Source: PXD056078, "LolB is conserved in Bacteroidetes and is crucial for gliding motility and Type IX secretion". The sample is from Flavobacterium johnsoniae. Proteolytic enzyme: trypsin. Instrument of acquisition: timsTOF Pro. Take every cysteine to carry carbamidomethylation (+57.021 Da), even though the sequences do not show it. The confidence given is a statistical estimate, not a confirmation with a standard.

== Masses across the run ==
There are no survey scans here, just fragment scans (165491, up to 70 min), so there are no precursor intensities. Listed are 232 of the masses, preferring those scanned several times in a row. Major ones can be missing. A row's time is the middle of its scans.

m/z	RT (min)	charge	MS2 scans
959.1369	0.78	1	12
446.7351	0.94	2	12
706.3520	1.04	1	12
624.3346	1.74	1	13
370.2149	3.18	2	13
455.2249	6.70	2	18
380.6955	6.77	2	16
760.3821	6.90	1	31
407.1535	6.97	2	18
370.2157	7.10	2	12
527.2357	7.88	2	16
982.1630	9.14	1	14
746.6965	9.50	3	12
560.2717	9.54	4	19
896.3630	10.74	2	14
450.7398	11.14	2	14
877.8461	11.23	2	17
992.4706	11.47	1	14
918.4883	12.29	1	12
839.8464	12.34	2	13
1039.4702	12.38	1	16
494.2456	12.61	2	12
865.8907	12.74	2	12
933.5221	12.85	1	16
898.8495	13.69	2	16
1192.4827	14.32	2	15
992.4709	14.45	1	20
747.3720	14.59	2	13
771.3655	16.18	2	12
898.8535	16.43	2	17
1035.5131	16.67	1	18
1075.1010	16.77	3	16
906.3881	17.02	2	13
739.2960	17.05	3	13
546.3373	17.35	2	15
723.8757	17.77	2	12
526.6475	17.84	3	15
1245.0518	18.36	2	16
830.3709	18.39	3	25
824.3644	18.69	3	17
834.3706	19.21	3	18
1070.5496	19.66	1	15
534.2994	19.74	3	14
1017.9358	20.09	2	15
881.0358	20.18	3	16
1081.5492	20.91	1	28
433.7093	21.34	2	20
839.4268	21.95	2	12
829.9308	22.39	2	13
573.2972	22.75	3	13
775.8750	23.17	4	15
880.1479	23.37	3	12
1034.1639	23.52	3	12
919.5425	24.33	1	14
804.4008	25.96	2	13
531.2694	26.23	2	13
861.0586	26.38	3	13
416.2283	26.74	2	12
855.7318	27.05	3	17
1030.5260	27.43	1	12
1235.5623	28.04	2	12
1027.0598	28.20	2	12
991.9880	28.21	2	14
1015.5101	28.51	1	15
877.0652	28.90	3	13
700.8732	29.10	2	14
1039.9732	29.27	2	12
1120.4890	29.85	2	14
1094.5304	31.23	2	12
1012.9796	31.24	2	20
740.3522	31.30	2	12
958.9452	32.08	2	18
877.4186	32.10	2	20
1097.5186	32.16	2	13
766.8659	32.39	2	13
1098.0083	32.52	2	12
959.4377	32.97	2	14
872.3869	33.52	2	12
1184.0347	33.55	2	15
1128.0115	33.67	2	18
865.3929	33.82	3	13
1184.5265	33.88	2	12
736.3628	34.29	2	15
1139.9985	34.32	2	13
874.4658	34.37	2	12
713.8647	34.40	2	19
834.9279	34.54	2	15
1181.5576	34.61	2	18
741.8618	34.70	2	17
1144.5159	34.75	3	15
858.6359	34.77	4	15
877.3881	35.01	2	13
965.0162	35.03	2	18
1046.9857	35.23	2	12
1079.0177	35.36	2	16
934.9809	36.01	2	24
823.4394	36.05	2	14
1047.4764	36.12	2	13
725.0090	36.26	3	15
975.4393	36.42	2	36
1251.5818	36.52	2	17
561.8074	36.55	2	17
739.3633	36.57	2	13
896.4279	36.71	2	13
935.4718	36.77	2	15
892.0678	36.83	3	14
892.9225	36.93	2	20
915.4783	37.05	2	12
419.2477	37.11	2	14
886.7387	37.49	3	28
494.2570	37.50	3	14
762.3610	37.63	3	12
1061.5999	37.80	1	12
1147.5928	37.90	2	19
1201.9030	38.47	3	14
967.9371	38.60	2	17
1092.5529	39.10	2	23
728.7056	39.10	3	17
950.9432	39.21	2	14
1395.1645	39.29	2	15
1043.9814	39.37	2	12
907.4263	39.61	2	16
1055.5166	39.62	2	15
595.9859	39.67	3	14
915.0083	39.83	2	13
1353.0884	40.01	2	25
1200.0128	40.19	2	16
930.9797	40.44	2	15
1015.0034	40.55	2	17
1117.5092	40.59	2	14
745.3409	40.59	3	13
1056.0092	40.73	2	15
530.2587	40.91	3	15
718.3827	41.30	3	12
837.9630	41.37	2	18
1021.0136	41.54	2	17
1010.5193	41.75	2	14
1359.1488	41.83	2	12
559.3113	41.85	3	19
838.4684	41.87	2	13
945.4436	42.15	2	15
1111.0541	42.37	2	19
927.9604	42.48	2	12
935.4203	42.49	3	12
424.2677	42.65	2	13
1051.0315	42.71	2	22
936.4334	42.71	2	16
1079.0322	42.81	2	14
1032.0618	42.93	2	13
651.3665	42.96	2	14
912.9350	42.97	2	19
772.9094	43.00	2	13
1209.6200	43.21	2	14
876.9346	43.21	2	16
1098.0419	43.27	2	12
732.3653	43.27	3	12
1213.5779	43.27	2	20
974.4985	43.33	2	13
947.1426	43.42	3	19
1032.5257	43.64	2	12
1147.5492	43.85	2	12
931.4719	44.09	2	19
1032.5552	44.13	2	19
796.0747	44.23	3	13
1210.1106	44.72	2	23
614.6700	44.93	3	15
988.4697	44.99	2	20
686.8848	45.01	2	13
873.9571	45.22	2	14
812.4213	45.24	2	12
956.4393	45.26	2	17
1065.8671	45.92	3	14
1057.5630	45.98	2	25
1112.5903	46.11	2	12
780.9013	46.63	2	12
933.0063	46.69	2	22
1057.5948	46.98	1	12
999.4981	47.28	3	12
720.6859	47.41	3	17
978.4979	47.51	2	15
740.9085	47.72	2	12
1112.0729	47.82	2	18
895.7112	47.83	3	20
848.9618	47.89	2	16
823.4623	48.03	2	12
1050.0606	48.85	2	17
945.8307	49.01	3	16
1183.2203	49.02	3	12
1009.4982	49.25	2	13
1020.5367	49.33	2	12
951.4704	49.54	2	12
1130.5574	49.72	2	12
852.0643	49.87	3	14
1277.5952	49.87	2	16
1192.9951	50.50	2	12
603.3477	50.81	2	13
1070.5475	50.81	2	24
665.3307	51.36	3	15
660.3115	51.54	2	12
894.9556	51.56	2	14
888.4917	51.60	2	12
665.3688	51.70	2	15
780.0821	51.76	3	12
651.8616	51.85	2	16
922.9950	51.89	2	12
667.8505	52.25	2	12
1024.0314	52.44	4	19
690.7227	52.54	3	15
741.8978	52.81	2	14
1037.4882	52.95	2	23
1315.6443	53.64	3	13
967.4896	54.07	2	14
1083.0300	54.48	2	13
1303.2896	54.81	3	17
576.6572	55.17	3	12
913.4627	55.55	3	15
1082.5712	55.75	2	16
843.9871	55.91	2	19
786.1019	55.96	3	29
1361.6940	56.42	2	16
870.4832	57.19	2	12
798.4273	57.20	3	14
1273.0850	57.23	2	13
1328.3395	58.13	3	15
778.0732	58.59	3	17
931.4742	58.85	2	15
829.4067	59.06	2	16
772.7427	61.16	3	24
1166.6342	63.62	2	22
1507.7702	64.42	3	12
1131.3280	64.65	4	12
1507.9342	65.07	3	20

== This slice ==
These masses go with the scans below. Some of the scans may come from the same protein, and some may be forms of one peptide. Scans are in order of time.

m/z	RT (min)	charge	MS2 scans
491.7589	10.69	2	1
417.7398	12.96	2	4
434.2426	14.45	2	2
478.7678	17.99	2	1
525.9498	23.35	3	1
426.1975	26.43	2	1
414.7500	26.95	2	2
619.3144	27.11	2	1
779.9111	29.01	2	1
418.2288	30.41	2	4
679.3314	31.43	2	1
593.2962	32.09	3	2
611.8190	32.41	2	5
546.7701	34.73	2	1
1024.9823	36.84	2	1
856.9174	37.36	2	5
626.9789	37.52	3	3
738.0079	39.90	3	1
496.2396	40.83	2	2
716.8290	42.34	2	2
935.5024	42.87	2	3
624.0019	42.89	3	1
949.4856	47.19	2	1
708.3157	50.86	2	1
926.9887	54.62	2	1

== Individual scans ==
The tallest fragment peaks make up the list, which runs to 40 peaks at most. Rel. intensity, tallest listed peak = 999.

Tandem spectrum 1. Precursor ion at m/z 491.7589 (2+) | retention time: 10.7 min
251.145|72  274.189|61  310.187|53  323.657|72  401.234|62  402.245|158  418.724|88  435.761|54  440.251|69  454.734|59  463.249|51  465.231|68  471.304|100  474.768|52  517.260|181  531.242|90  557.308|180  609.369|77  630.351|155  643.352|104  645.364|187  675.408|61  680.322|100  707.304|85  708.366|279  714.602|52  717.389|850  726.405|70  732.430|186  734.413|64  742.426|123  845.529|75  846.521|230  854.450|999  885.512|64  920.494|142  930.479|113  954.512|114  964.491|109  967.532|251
Ion assignments: 274.189 is y_2 +VR, 402.245 is y_3 +Q, 630.351 is y_5 +ID, 717.389 is y_6 +S, 854.450 is y_7 +H, 463.249 is y_8^2 +A, 418.724 is y_7-18^2, 454.734 is y_8-17^2
Top hit: GAHSIDQVR - firm, 99%
From: N-acetylglucosamine-6-phosphate deacetylase (BKM63_19280, A0A1J7CKD2)

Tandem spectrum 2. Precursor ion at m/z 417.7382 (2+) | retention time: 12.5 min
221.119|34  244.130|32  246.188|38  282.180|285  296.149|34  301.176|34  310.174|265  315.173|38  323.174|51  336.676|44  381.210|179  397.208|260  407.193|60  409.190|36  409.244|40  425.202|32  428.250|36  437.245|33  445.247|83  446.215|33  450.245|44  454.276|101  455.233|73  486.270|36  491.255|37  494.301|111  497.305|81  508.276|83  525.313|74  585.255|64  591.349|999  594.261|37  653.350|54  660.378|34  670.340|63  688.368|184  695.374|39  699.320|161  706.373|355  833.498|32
Ion assignments: 310.174 is y_2 +YK, 381.210 is y_3 +A, 494.301 is y_4 +I, 591.349 is y_5 +P, 706.373 is y_6 +D, 244.130 is b_2 +KD, 525.313 is b_5 +PIA, 688.368 is b_6 +Y, 323.174 is b_3-18, 437.245 is b_4-17, 508.276 is b_5-17, 497.305 is a_5, 282.180 is int(PIA), 397.208 is int(DPIA), 445.247 is int(PIAY)
Top hit: KDPIAYK - firm, 99%
From: DUF3857 domain-containing protein (Fjoh_1568, A5FJM6)

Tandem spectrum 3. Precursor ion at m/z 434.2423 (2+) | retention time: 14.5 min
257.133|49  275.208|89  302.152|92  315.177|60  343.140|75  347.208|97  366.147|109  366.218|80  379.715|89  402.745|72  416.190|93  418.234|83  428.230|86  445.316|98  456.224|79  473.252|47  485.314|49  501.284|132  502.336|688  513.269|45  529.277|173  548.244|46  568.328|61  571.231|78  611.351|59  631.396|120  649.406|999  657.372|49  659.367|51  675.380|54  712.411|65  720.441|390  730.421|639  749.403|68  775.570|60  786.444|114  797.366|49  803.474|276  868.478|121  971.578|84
Ion assignments: 275.208 is y_2 +KK, 502.336 is y_4 +NL, 366.147 is b_3 +FMS, 485.314 is y_4-17
Top hit: FMSNLKK - tentative, 45% or something else - tentative, 55%
From: Sensor of ECF-type sigma factor (SAMN05444388_102332, A0A1M5J104), if the peptide is right

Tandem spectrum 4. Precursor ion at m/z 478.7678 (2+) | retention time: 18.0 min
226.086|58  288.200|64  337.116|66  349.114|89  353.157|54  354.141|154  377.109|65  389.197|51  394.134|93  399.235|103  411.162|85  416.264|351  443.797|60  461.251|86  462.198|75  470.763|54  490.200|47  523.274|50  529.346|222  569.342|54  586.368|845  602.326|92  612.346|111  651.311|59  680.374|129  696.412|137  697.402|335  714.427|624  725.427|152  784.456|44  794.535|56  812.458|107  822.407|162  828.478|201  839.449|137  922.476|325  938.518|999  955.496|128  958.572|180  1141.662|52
Ion assignments: 288.200 is y_2 +IR, 416.264 is y_3 +Q, 529.346 is y_4 +L, 586.368 is y_5 +G, 714.427 is y_6 +Q, 828.478 is y_7 +N, 399.235 is y_3-17, 569.342 is y_5-17, 697.402 is y_6-17, 226.086 is b_2-17, 353.157 is b_3-18, 354.141 is b_3-17, 411.162 is b_4-17, 651.311 is b_6-18
Top hit: QNQGLQIR - firm, 99%
From: DUF3857 domain-containing protein (Fjoh_1568, A5FJM6)

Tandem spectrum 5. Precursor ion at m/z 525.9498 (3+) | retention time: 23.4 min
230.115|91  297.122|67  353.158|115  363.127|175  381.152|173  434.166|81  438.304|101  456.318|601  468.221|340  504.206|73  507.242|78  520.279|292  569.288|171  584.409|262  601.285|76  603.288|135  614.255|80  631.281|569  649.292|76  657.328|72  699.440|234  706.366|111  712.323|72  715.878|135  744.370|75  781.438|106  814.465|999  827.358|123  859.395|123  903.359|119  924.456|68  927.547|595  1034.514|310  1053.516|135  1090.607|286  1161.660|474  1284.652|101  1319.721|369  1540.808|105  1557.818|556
Ion assignments: 456.318 is y_4, 584.409 is y_5 +K, 699.440 is y_6 +D, 814.465 is y_7 +D, 927.547 is y_8 +I, 1090.607 is y_9 +Y, 1161.660 is y_10 +A, 1319.721 is y_12 +GT, 649.292 is b_6, 438.304 is y_4-18, 715.878 is y_13-17^2, 297.122 is b_3-17, 468.221 is b_5-18, 631.281 is b_6-18, 744.370 is b_7-18, 859.395 is b_8-18, 657.328 is b_12-17^2, 706.366 is b_13-18^2, 520.279 is parent-17^3, 230.115 is int(GTA)
Top hit: QQGTAYIDDKPIVK - firm, 99%
From: Beta-hydroxyacyl-(Acyl-carrier-protein) dehydratase, FabA/FabZ (Fjoh_4689, A5FAT7)

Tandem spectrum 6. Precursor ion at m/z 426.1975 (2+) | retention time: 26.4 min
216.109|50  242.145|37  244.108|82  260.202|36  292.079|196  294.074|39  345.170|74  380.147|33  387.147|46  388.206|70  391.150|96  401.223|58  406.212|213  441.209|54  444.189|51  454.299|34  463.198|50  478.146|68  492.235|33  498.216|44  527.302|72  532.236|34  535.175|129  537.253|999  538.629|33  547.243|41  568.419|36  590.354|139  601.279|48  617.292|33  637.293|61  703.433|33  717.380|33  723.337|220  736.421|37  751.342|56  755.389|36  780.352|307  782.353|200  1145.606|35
Ion assignments: 406.212 is y_3 +CVK, 537.253 is y_4 +M, 723.337 is y_5 +W, 780.352 is y_6 +G, 244.108 is int(GW), 292.079 is int(MC), 391.150 is int(MCV), 535.175 is int(GWMC)
Top hit: AGWMCVK - firm, 98%
From: Beta-hydroxyacyl-(Acyl-carrier-protein) dehydratase, FabA/FabZ (Fjoh_4689, A5FAT7)

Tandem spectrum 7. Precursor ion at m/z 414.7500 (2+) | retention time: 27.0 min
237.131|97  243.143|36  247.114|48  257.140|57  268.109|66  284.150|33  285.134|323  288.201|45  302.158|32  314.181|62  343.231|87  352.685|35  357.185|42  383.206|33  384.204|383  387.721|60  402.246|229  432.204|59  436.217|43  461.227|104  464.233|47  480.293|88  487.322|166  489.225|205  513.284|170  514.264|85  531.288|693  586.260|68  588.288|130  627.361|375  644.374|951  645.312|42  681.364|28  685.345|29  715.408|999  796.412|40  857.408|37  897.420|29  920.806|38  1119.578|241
Ion assignments: 288.201 is y_2 +IR, 402.246 is y_3 +N, 531.288 is y_4 +E, 644.374 is y_5 +I, 715.408 is y_6 +A, 514.264 is y_4-17, 257.140 is y_4-18^2
Top hit: LAIENIR - good, 95%
From: Beta-hydroxyacyl-(Acyl-carrier-protein) dehydratase, FabA/FabZ (Fjoh_4689, A5FAT7)

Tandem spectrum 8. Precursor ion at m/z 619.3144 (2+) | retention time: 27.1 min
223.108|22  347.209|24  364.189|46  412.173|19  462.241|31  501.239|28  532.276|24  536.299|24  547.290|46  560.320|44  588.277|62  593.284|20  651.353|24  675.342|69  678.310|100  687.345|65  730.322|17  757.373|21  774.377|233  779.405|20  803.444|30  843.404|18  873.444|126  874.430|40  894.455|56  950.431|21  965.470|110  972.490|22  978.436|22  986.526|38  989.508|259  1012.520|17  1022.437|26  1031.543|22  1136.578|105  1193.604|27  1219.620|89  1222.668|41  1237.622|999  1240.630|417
Ion assignments: 560.320 is y_4, 675.342 is y_5 +D, 803.444 is y_6 +K, 989.508 is y_8 +GE, 1136.578 is y_9 +F, 678.310 is b_6, 978.436 is b_8 +NW, 972.490 is y_8-17, 1237.622 is parent
Top hit: TFGEKDNWLK - firm, 99%
From: Beta-hydroxyacyl-(Acyl-carrier-protein) dehydratase, FabA/FabZ (Fjoh_4689, A5FAT7)

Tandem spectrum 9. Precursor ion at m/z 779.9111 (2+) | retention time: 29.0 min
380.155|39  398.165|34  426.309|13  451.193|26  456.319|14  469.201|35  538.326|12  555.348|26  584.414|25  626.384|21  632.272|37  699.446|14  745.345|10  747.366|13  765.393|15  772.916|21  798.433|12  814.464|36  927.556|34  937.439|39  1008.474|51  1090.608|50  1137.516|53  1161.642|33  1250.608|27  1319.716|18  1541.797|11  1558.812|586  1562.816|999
Relative to scan 5, this peptide measures about 17.02 Da lighter. The peaks in common include that scan's y_4, y_5, y_6, y_7, y_8, y_9, y_10 and y_12. Moved by the same mass: that scan's b_6 to 632.272.
Ion assignments: 456.319 is y_4, 584.414 is y_5 +K, 699.446 is y_6 +D, 814.464 is y_7 +D, 927.556 is y_8 +I, 1090.608 is y_9 +Y, 1161.642 is y_10 +A, 1319.716 is y_12 +GT, 398.165 is b_4, 469.201 is b_5 +A, 632.272 is b_6 +Y, 745.345 is b_7 +I, 380.155 is b_4-18, 451.193 is b_5-18, 1558.812 is parent
Top hit: (pyro)-QQGTAYIDDKPIVK - firm, 99%
From: Beta-hydroxyacyl-(Acyl-carrier-protein) dehydratase, FabA/FabZ (Fjoh_4689, A5FAT7)

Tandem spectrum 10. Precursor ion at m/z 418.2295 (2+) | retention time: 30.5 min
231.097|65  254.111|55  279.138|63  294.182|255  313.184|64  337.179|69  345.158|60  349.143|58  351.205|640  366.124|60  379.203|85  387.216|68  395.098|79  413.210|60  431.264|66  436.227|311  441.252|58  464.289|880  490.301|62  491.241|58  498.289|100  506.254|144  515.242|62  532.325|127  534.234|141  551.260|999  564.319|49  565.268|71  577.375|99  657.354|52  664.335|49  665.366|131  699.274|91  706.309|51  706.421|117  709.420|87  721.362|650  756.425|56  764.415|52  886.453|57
Ion assignments: 294.182 is y_2 +FK, 351.205 is y_3 +G, 464.289 is y_4 +I, 577.375 is y_5 +I, 706.421 is y_6 +E, 231.097 is a_2
Top hit: EEIIGFK - firm, 99%
From: Beta-hydroxyacyl-(Acyl-carrier-protein) dehydratase, FabA/FabZ (Fjoh_4689, A5FAT7)

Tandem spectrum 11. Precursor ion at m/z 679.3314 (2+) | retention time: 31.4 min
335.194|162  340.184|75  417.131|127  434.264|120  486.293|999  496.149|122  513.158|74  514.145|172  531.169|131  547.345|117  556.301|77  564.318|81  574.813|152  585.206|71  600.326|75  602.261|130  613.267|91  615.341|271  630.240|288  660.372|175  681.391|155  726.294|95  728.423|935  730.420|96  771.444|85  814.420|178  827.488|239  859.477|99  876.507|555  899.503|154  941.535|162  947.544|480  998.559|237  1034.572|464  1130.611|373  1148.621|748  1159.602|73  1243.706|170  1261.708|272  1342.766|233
Ion assignments: 486.293 is y_4, 615.341 is y_5 +E, 728.423 is y_6 +L, 827.488 is y_7 +V, 941.535 is y_8 +N, 998.559 is y_9 +G, 417.131 is b_4, 531.169 is b_5 +N, 630.240 is b_6 +V, 513.158 is b_5-18, 514.145 is b_5-17, 726.294 is b_7-17
Top hit: DDEGNVLEPEIK - firm, 99%
From: DUF3857 domain-containing protein (Fjoh_1568, A5FJM6)

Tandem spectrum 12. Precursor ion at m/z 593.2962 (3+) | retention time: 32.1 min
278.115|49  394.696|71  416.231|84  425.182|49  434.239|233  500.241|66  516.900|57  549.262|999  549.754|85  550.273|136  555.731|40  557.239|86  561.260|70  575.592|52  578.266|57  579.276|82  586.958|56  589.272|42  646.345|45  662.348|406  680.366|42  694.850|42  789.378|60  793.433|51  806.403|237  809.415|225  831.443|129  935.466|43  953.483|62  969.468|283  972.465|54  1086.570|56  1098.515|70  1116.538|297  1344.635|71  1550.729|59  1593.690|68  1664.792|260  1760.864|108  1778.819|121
Ion assignments: 434.239 is y_4, 549.262 is y_5 +D, 662.348 is y_6 +I, 809.415 is y_7 +F, 1550.729 is y_13, 1664.792 is y_14 +N, 806.403 is b_7, 969.468 is b_8 +Y, 1116.538 is b_9 +F, 1344.635 is b_11 +ID, 416.231 is y_4-18, 789.378 is b_7-17, 394.696 is b_7-18^2, 1098.515 is b_9-18, 278.115 is int(NY)
Top hit: INYKGETYFIDATSR - firm, 99%
From: DUF3857 domain-containing protein (Fjoh_1568, A5FJM6)

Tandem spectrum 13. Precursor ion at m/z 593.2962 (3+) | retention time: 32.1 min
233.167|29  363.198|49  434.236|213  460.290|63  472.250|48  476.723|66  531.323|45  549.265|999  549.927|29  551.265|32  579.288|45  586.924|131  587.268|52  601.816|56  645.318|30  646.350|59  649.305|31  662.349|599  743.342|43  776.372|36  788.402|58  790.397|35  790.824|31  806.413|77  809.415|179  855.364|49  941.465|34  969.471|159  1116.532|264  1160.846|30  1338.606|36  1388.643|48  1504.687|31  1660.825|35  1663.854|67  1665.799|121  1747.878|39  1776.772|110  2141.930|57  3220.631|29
Same precursor as scan 12 and at about the same time. Shared peaks include scan 12's b_7, b_8, b_9, y_4, y_5, y_6 and y_7.
Ion assignments: 363.198 is y_3 +TSR, 434.236 is y_4 +A, 549.265 is y_5 +D, 662.349 is y_6 +I, 809.415 is y_7 +F, 806.413 is b_7, 969.471 is b_8 +Y, 1116.532 is b_9 +F, 645.318 is y_6-17, 788.402 is b_7-18, 476.723 is b_8-17^2
Top hit: INYKGETYFIDATSR - good, 90%
From: DUF3857 domain-containing protein (Fjoh_1568, A5FJM6)

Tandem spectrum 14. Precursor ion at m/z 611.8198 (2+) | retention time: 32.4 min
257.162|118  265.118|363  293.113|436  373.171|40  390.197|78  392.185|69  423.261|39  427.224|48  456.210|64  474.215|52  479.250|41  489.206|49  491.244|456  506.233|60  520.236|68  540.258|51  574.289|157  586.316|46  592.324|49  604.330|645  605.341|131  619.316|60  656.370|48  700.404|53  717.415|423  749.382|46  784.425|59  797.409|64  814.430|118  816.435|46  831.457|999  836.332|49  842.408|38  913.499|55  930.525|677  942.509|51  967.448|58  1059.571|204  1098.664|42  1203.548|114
Ion assignments: 390.197 is y_3 +DQK, 491.244 is y_4 +T, 604.330 is y_5 +L, 717.415 is y_6 +L, 831.457 is y_7 +N, 930.525 is y_8 +V, 1059.571 is y_9 +E, 293.113 is b_2 +YE, 392.185 is b_3 +V, 506.233 is b_4 +N, 619.316 is b_5 +L, 257.162 is y_2-18, 373.171 is y_3-17, 474.215 is y_4-17, 586.316 is y_5-18, 814.430 is y_7-17, 913.499 is y_8-17, 489.206 is b_4-17, 265.118 is a_2
Top hit: YEVNLLTDQK - firm, 99%
From: DUF3857 domain-containing protein (Fjoh_1568, A5FJM6)

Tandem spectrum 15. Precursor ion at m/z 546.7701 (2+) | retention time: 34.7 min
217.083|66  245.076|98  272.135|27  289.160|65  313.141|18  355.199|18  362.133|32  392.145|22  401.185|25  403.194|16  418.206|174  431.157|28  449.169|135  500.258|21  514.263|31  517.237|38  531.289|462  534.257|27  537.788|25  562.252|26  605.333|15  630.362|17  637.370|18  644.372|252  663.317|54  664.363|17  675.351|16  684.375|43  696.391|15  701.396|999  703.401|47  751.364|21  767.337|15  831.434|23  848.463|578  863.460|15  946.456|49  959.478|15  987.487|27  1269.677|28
Ion assignments: 289.160 is y_2 +NR, 418.206 is y_3 +E, 531.289 is y_4 +I, 644.372 is y_5 +L, 701.396 is y_6 +G, 848.463 is y_7 +F, 245.076 is b_2 +DE, 392.145 is b_3 +F, 449.169 is b_4 +G, 562.252 is b_5 +L, 272.135 is y_2-17, 514.263 is y_4-17, 684.375 is y_6-17, 831.434 is y_7-17, 431.157 is b_4-18, 217.083 is a_2, 534.257 is a_5
Top hit: DEFGLIENR - firm, 99%
From: DUF3857 domain-containing protein (Fjoh_1568, A5FJM6)

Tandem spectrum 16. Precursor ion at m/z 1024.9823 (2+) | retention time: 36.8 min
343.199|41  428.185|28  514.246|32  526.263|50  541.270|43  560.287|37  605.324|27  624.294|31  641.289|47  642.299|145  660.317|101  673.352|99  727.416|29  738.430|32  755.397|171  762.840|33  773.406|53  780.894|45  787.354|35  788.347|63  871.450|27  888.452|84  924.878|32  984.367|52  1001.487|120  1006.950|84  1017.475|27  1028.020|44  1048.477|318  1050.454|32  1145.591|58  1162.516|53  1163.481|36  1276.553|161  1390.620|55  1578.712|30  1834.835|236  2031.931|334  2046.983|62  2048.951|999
Ion assignments: 526.263 is y_4, 641.289 is y_5 +D, 788.347 is y_6 +F, 1048.477 is y_8 +PY, 1162.516 is y_9 +N, 1276.553 is y_10 +N, 1834.835 is y_15, 343.199 is b_3 +TIQ, 660.317 is b_6 +EST, 773.406 is b_7 +I, 1001.487 is b_9 +NN, 541.270 is b_5-18, 642.299 is b_6-18, 755.397 is b_7-18, 2048.951 is parent
Top hit: TIQESTINNPYFDYTSR - firm, 99%
From: DUF3857 domain-containing protein (Fjoh_1568, A5FJM6)

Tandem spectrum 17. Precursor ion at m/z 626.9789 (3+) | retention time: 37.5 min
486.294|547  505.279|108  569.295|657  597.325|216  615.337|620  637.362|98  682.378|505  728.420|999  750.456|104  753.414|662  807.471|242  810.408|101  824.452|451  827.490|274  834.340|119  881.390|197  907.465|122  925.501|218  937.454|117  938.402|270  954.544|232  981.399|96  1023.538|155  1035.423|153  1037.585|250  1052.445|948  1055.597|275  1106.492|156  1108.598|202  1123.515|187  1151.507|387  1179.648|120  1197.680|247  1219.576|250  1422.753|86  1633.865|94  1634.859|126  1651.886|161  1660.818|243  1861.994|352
Against scan 11, the neutral mass is about 521.27 Da heavier. The peaks in common include scan 11's y_4, y_5, y_6 and y_7. Shifted by that mass: scan 11's b_4 to 938.402 (b_8 here), b_5 to 1052.445 (b_9 here), b_6 to 1151.507 (b_10 here).
Ion assignments: 486.294 is y_4, 615.337 is y_5 +E, 728.420 is y_6 +L, 827.490 is y_7 +V, 1660.818 is y_14, 881.390 is b_7, 938.402 is b_8 +G, 1052.445 is b_9 +N, 1151.507 is b_10 +V, 597.325 is y_5-18, 1035.423 is b_9-17, 1123.515 is a_10
Top hit: AFFRDDEGNVLEPEIK - good, 90%
From: DUF3857 domain-containing protein (Fjoh_1568, A5FJM6)
Probably co-isolated: VKPNPTIGFTAALGTTYK, charge 3, m/z 627.02; its peaks: 569.295 is y_5, 682.378 is y_6, 750.456 is b_7, 753.414 is y_7, 807.471 is b_8, 824.452 is y_8, 925.501 is y_9, 954.544 is b_9, 1055.597 is b_10

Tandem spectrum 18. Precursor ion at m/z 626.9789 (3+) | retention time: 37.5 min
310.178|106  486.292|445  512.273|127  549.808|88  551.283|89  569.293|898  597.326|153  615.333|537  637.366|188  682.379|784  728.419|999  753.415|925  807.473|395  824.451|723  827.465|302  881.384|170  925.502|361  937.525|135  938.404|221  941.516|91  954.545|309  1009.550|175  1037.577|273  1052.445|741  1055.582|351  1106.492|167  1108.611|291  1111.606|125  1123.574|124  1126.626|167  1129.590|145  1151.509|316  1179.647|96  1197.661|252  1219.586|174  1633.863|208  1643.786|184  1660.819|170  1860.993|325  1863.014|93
The same precursor as scan 17 and at about the same time. The peaks in common include that scan's b_7, b_8, b_9, b_10, y_4, y_5, y_6 and y_14.
Ion assignments: 486.292 is y_4, 615.333 is y_5 +E, 728.419 is y_6 +L, 941.516 is y_8 +NV, 1660.819 is y_14, 881.384 is b_7, 938.404 is b_8 +G, 1052.445 is b_9 +N, 1151.509 is b_10 +V, 597.326 is y_5-18, 1643.786 is y_14-17
Top hit: AFFRDDEGNVLEPEIK - good, 90%
From: DUF3857 domain-containing protein (Fjoh_1568, A5FJM6)
Probably co-isolated: VKPNPTIGFTAALGTTYK, charge 3, m/z 627.02; its peaks: 310.178 is y_2, 512.273 is y_4, 569.293 is y_5, 637.366 is b_6, 682.379 is y_6, 753.415 is y_7, 807.473 is b_8, 824.451 is y_8, 925.502 is y_9, 954.545 is b_9, 1055.582 is b_10, 1126.626 is b_11, 1129.590 is y_11, 1197.661 is b_12

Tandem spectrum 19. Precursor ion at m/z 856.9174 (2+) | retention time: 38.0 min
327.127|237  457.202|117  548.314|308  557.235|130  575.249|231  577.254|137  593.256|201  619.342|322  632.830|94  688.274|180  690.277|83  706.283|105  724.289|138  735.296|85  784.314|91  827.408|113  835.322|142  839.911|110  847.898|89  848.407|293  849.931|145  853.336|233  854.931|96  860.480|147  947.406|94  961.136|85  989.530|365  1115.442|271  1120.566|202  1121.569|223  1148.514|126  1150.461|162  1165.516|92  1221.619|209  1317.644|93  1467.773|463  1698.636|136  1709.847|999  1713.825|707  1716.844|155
Ion assignments: 548.314 is y_5, 619.342 is y_6 +A, 860.480 is y_8 +QL, 989.530 is y_9 +E, 1120.566 is y_10 +M, 1221.619 is y_11 +T, 593.256 is b_5, 724.289 is b_6 +M, 853.336 is b_7 +E, 1165.516 is b_10 +QLA, 327.127 is b_3-18, 575.249 is b_5-18, 706.283 is b_6-18, 835.322 is b_7-18, 1148.514 is b_10-17, 847.898 is parent-18^2, 848.407 is parent-17^2, 1121.569 is y_10 isotope
Top hit: ENTFTMEQLATSVNK - good, 90%
From: Cell filamentation protein Fic (Fjoh_1091, A5FL01)

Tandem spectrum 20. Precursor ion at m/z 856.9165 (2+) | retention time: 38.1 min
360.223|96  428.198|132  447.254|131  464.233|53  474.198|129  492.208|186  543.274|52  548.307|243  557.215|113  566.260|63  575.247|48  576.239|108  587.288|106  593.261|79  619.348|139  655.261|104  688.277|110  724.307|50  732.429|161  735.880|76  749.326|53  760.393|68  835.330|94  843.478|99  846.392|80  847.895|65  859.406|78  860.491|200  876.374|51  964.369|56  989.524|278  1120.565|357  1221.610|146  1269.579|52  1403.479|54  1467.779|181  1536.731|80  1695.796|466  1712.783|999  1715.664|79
The same precursor as scan 19 and at about the same time. The peaks in common include that scan's b_5, y_5, y_6, y_8, y_9, y_10 and y_11.
Ion assignments: 360.223 is y_3 +VNK, 447.254 is y_4 +S, 548.307 is y_5 +T, 619.348 is y_6 +A, 732.429 is y_7 +L, 860.491 is y_8 +Q, 989.524 is y_9 +E, 1120.565 is y_10 +M, 1221.610 is y_11 +T, 492.208 is b_4, 593.261 is b_5 +T, 724.307 is b_6 +M, 474.198 is b_4-18, 575.247 is b_5-18, 576.239 is b_5-17, 835.330 is b_7-18, 964.369 is b_8-17, 847.895 is parent-18^2
Top hit: ENTFTMEQLATSVNK - firm, 99%
From: Cell filamentation protein Fic (Fjoh_1091, A5FL01)

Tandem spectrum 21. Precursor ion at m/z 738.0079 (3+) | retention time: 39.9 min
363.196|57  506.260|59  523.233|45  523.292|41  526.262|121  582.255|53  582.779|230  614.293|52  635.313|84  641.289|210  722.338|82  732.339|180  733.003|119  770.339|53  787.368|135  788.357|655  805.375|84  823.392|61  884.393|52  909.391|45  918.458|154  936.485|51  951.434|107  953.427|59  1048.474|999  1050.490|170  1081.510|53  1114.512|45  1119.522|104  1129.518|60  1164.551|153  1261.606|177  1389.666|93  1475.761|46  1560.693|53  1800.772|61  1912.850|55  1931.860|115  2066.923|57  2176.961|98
Compared with scan 16, this peptide measures about 163.05 Da heavier. Shared peaks include scan 16's y_4, y_5, y_6 and y_8. Shifted by that mass: that scan's b_3 to 506.260 (b_4 here), b_9 to 1164.551 (b_10 here).
Ion assignments: 363.196 is y_3 +TSR, 526.262 is y_4 +Y, 641.289 is y_5 +D, 788.357 is y_6 +F, 951.434 is y_7 +Y, 1048.474 is y_8 +P, 1389.666 is y_11 +INN, 506.260 is b_4, 635.313 is b_5 +E, 722.338 is b_6 +S, 823.392 is b_7 +T, 936.485 is b_8 +I, 1050.490 is b_9 +N, 1164.551 is b_10 +N, 1261.606 is b_11 +P, 770.339 is y_6-18, 1560.693 is y_13-17, 909.391 is y_15-17^2, 805.375 is b_7-18, 918.458 is b_8-18, 732.339 is parent-17^3
Top hit: YTIQESTINNPYFDYTSR - firm, 99%
From: DUF3857 domain-containing protein (Fjoh_1568, A5FJM6)

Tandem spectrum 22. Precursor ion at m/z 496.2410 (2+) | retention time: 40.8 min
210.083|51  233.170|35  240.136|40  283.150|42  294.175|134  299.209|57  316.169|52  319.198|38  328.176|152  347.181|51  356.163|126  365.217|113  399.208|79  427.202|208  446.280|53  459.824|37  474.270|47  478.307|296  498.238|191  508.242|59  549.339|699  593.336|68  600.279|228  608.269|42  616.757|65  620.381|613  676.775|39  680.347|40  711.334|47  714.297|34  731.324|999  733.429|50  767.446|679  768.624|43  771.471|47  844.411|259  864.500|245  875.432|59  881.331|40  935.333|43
Ion assignments: 600.279 is y_4, 731.324 is y_5 +M, 844.411 is y_6 +L, 714.297 is y_5-17
Top hit: FLMYFDR - good, 95%
From: DUF3857 domain-containing protein (Fjoh_1568, A5FJM6)

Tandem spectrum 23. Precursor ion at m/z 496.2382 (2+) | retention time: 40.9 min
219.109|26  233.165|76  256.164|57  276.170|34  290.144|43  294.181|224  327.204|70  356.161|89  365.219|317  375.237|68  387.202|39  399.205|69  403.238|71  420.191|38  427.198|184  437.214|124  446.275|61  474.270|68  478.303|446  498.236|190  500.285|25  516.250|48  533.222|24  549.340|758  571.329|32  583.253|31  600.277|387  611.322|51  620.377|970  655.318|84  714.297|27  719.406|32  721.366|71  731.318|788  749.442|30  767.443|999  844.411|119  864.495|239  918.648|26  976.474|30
Ion assignments: 290.144 is y_2 +DR, 437.214 is y_3 +F, 600.277 is y_4 +Y, 731.318 is y_5 +M, 420.191 is y_3-17, 583.253 is y_4-17, 714.297 is y_5-17, 233.165 is a_2
Top hit: FLMYFDR - firm, 99%
From: DUF3857 domain-containing protein (Fjoh_1568, A5FJM6)

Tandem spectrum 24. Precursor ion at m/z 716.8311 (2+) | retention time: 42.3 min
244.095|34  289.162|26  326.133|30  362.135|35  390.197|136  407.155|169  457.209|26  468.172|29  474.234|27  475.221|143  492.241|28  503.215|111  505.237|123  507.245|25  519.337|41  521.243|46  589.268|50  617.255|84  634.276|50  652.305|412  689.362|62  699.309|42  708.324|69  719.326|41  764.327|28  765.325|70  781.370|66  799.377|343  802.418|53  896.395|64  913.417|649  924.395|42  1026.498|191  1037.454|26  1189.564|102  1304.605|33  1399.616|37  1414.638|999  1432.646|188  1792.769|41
Ion assignments: 289.162 is y_2 +NR, 505.237 is y_4 +DT, 652.305 is y_5 +F, 799.377 is y_6 +F, 913.417 is y_7 +N, 457.209 is y_7^2, 1026.498 is y_8 +I, 1189.564 is y_9 +Y, 1304.605 is y_10 +D, 244.095 is b_2 +QD, 407.155 is b_3 +Y, 634.276 is b_5 +IN, 781.370 is y_6-18, 896.395 is y_7-17, 503.215 is b_4-17, 617.255 is b_5-17, 764.327 is b_6-17, 708.324 is parent-17^2, 1432.646 is parent
Top hit: QDYINFFDTNR - firm, 99%
From: DUF3857 domain-containing protein (Fjoh_1568, A5FJM6)

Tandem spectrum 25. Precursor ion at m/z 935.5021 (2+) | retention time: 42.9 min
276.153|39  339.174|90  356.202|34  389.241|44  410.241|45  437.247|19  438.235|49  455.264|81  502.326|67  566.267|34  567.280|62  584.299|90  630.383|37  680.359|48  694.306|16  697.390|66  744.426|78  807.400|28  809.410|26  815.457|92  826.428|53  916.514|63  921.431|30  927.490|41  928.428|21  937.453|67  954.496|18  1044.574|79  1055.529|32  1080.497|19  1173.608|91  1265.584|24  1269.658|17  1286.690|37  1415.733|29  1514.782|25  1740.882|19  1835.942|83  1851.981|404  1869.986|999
Ion assignments: 276.153 is y_2 +EK, 389.241 is y_3 +I, 502.326 is y_4 +L, 630.383 is y_5 +Q, 744.426 is y_6 +N, 815.457 is y_7 +A, 916.514 is y_8 +T, 1044.574 is y_9 +Q, 1173.608 is y_10 +E, 1286.690 is y_11 +L, 1415.733 is y_12 +E, 1514.782 is y_13 +V, 455.264 is b_4, 584.299 is b_5 +E, 697.390 is b_6 +L, 826.428 is b_7 +E, 954.496 is b_8 +Q, 1055.529 is b_9 +T, 1269.658 is y_11-17, 437.247 is b_4-18, 438.235 is b_4-17, 567.280 is b_5-17, 680.359 is b_6-17, 809.410 is b_7-17, 937.453 is b_8-17, 1869.986 is parent
Top hit: QINVELEQTANQLIEK - firm, 99%
From: Uncharacterized protein (BKM63_02720, A0A1J7BWW3)

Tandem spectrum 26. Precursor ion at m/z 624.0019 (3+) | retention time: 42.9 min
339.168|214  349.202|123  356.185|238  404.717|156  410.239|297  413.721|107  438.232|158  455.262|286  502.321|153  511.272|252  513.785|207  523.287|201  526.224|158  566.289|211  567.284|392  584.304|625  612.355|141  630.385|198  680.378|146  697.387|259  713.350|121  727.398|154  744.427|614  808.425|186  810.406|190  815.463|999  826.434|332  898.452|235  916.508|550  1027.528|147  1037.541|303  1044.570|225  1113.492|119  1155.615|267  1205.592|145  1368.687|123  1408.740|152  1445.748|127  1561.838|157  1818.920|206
The same neutral mass as scan 25, at another charge and at about the same time. The peaks in common include scan 25's b_6, b_7, y_4, y_5, y_6, y_7, y_8 and y_9.
Ion assignments: 502.321 is y_4, 630.385 is y_5 +Q, 744.427 is y_6 +N, 815.463 is y_7 +A, 916.508 is y_8 +T, 1044.570 is y_9 +Q, 455.262 is b_4, 584.304 is b_5 +E, 697.387 is b_6 +L, 826.434 is b_7 +E, 1368.687 is b_12, 727.398 is y_6-17, 1027.528 is y_9-17, 513.785 is y_9-18^2, 1155.615 is y_10-18, 339.168 is b_3-17, 438.232 is b_4-17, 566.289 is b_5-18, 567.284 is b_5-17, 808.425 is b_7-18, 1037.541 is b_9-18
Top hit: QINVELEQTANQLIEK - firm, 99%
From: Uncharacterized protein (BKM63_02720, A0A1J7BWW3)

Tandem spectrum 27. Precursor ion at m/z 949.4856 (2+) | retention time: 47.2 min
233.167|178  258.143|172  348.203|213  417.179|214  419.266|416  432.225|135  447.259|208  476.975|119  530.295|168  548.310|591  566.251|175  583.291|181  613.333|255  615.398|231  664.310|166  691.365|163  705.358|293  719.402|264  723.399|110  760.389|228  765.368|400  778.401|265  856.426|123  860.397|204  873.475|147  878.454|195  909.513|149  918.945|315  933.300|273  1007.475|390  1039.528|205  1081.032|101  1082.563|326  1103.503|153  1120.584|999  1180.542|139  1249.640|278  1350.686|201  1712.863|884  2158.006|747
Ion assignments: 664.310 is y_6, 765.368 is y_7 +T, 878.454 is y_8 +L, 1007.475 is y_9 +E, 1120.584 is y_10 +L, 1249.640 is y_11 +E, 1350.686 is y_12 +T, 856.426 is y_15^2 +FLT, 447.259 is b_4, 548.310 is b_5 +T, 778.401 is b_7 +TE, 258.143 is y_2-18, 530.295 is b_5-18, 760.389 is b_7-18, 873.475 is b_8-18, 419.266 is a_4
Top hit: VSFLTTELELTSTEAEK - firm, 99%
From: Sensor of ECF-type sigma factor (SAMN05444388_102332, A0A1M5J104)

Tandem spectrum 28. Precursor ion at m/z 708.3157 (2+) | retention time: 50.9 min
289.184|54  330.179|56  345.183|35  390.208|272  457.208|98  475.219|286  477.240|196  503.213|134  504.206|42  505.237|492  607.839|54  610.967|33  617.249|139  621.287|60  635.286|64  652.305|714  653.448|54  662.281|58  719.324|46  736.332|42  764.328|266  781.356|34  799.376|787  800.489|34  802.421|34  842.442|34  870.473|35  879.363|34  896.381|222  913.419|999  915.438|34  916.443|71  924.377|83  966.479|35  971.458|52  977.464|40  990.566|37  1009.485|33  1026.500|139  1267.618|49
Relative to scan 24, this peptide measures about 17.03 Da lighter. Shared peaks include that scan's y_4, y_5, y_6, y_7, y_7^2 and y_8. Shifted by that mass: that scan's b_5 to 617.249.
Ion assignments: 390.208 is y_3 +TNR, 505.237 is y_4 +D, 652.305 is y_5 +F, 799.376 is y_6 +F, 913.419 is y_7 +N, 457.208 is y_7^2, 1026.500 is y_8 +I, 503.213 is b_4, 617.249 is b_5 +N, 764.328 is b_6 +F, 635.286 is y_5-17, 781.356 is y_6-18, 896.381 is y_7-17, 1009.485 is y_8-17, 475.219 is a_4, 736.332 is a_6
Top hit: (pyro)-QDYINFFDTNR - firm, 99%
From: DUF3857 domain-containing protein (Fjoh_1568, A5FJM6)

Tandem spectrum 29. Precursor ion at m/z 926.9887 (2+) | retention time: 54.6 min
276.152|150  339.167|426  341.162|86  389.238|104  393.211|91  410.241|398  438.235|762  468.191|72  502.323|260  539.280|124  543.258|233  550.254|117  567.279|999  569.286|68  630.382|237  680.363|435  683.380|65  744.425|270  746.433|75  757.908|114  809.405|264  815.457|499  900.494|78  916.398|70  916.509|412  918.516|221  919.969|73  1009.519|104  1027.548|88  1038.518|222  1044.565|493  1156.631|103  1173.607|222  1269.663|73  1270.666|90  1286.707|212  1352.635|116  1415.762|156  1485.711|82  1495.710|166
Relative to scan 26, the neutral mass is about 17.02 Da lighter. The peaks in common include that scan's y_4, y_5, y_6, y_7, y_8 and y_9. Moved by the same mass: that scan's b_4 to 438.235, b_5 to 567.279, b_6 to 680.363, b_7 to 809.405.
Ion assignments: 276.152 is y_2 +EK, 389.238 is y_3 +I, 502.323 is y_4 +L, 630.382 is y_5 +Q, 744.425 is y_6 +N, 815.457 is y_7 +A, 916.509 is y_8 +T, 1044.565 is y_9 +Q, 1173.607 is y_10 +E, 1286.707 is y_11 +L, 757.908 is y_13^2 +VE, 339.167 is b_3 +(pyro)-QIN, 438.235 is b_4 +V, 567.279 is b_5 +E, 680.363 is b_6 +L, 809.405 is b_7 +E, 1038.518 is b_9 +QT, 1027.548 is y_9-17, 1269.663 is y_11-17, 550.254 is b_5-17, 410.241 is a_4, 539.280 is a_5, 1270.666 is y_11-17 isotope
Top hit: (pyro)-QINVELEQTANQLIEK - firm, 99%
From: Uncharacterized protein (BKM63_02720, A0A1J7BWW3)

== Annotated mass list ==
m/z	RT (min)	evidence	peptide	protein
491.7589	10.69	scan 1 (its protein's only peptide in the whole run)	GAHSIDQVR	N-acetylglucosamine-6-phosphate deacetylase (A0A1J7CKD2) (rests on one peptide)
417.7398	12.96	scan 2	KDPIAYK	DUF3857 domain-containing protein (A5FJM6)
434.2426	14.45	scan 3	FMSNLKK (only a guess)	Sensor of ECF-type sigma factor (A0A1M5J104), if the peptide is right
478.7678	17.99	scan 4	QNQGLQIR	DUF3857 domain-containing protein (A5FJM6)
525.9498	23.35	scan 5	QQGTAYIDDKPIVK	Beta-hydroxyacyl-(Acyl-carrier-protein) dehydratase, FabA/FabZ (A5FAT7)
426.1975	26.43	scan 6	AGWMCVK	Beta-hydroxyacyl-(Acyl-carrier-protein) dehydratase, FabA/FabZ (A5FAT7)
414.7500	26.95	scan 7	LAIENIR	Beta-hydroxyacyl-(Acyl-carrier-protein) dehydratase, FabA/FabZ (A5FAT7)
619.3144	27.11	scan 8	TFGEKDNWLK	Beta-hydroxyacyl-(Acyl-carrier-protein) dehydratase, FabA/FabZ (A5FAT7)
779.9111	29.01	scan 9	(pyro)-QQGTAYIDDKPIVK	Beta-hydroxyacyl-(Acyl-carrier-protein) dehydratase, FabA/FabZ (A5FAT7)
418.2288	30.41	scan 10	EEIIGFK	Beta-hydroxyacyl-(Acyl-carrier-protein) dehydratase, FabA/FabZ (A5FAT7)
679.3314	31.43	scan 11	DDEGNVLEPEIK	DUF3857 domain-containing protein (A5FJM6)
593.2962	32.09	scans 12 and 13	INYKGETYFIDATSR	DUF3857 domain-containing protein (A5FJM6)
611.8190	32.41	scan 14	YEVNLLTDQK	DUF3857 domain-containing protein (A5FJM6)
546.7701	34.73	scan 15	DEFGLIENR	DUF3857 domain-containing protein (A5FJM6)
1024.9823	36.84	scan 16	TIQESTINNPYFDYTSR	DUF3857 domain-containing protein (A5FJM6)
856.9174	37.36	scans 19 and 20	ENTFTMEQLATSVNK	Cell filamentation protein Fic (A5FL01)
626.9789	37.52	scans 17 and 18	AFFRDDEGNVLEPEIK	DUF3857 domain-containing protein (A5FJM6)
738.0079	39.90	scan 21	YTIQESTINNPYFDYTSR	DUF3857 domain-containing protein (A5FJM6)
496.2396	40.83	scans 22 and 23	FLMYFDR	DUF3857 domain-containing protein (A5FJM6)
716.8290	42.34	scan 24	QDYINFFDTNR	DUF3857 domain-containing protein (A5FJM6)
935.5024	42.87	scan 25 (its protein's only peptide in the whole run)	QINVELEQTANQLIEK	Uncharacterized protein (A0A1J7BWW3) (rests on one peptide)
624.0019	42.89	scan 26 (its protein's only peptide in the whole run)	QINVELEQTANQLIEK	Uncharacterized protein (A0A1J7BWW3) (rests on one peptide)
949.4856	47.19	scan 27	VSFLTTELELTSTEAEK	Sensor of ECF-type sigma factor (A0A1M5J104)
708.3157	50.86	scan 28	(pyro)-QDYINFFDTNR	DUF3857 domain-containing protein (A5FJM6)
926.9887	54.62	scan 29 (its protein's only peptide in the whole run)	(pyro)-QINVELEQTANQLIEK	Uncharacterized protein (A0A1J7BWW3) (rests on one peptide)

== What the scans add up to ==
- Scans 2, 4, 11, 12, 13, 14, 15, 16, 17, 18, 21, 22, 23, 24 and 28: 11 peptides of DUF3857 domain-containing protein (Fjoh_1568, A5FJM6). These scans cover residues 195-201, 203-218, 231-241, 383-406, 419-426, 542-548, 574-583 and 590-607 of its 673 residues.
- Scans 5, 6, 7, 8, 9 and 10: 5 peptides of Beta-hydroxyacyl-(Acyl-carrier-protein) dehydratase, FabA/FabZ (Fjoh_4689, A5FAT7). These scans cover residues 27-43, 101-107 and 115-135 of its 137 residues.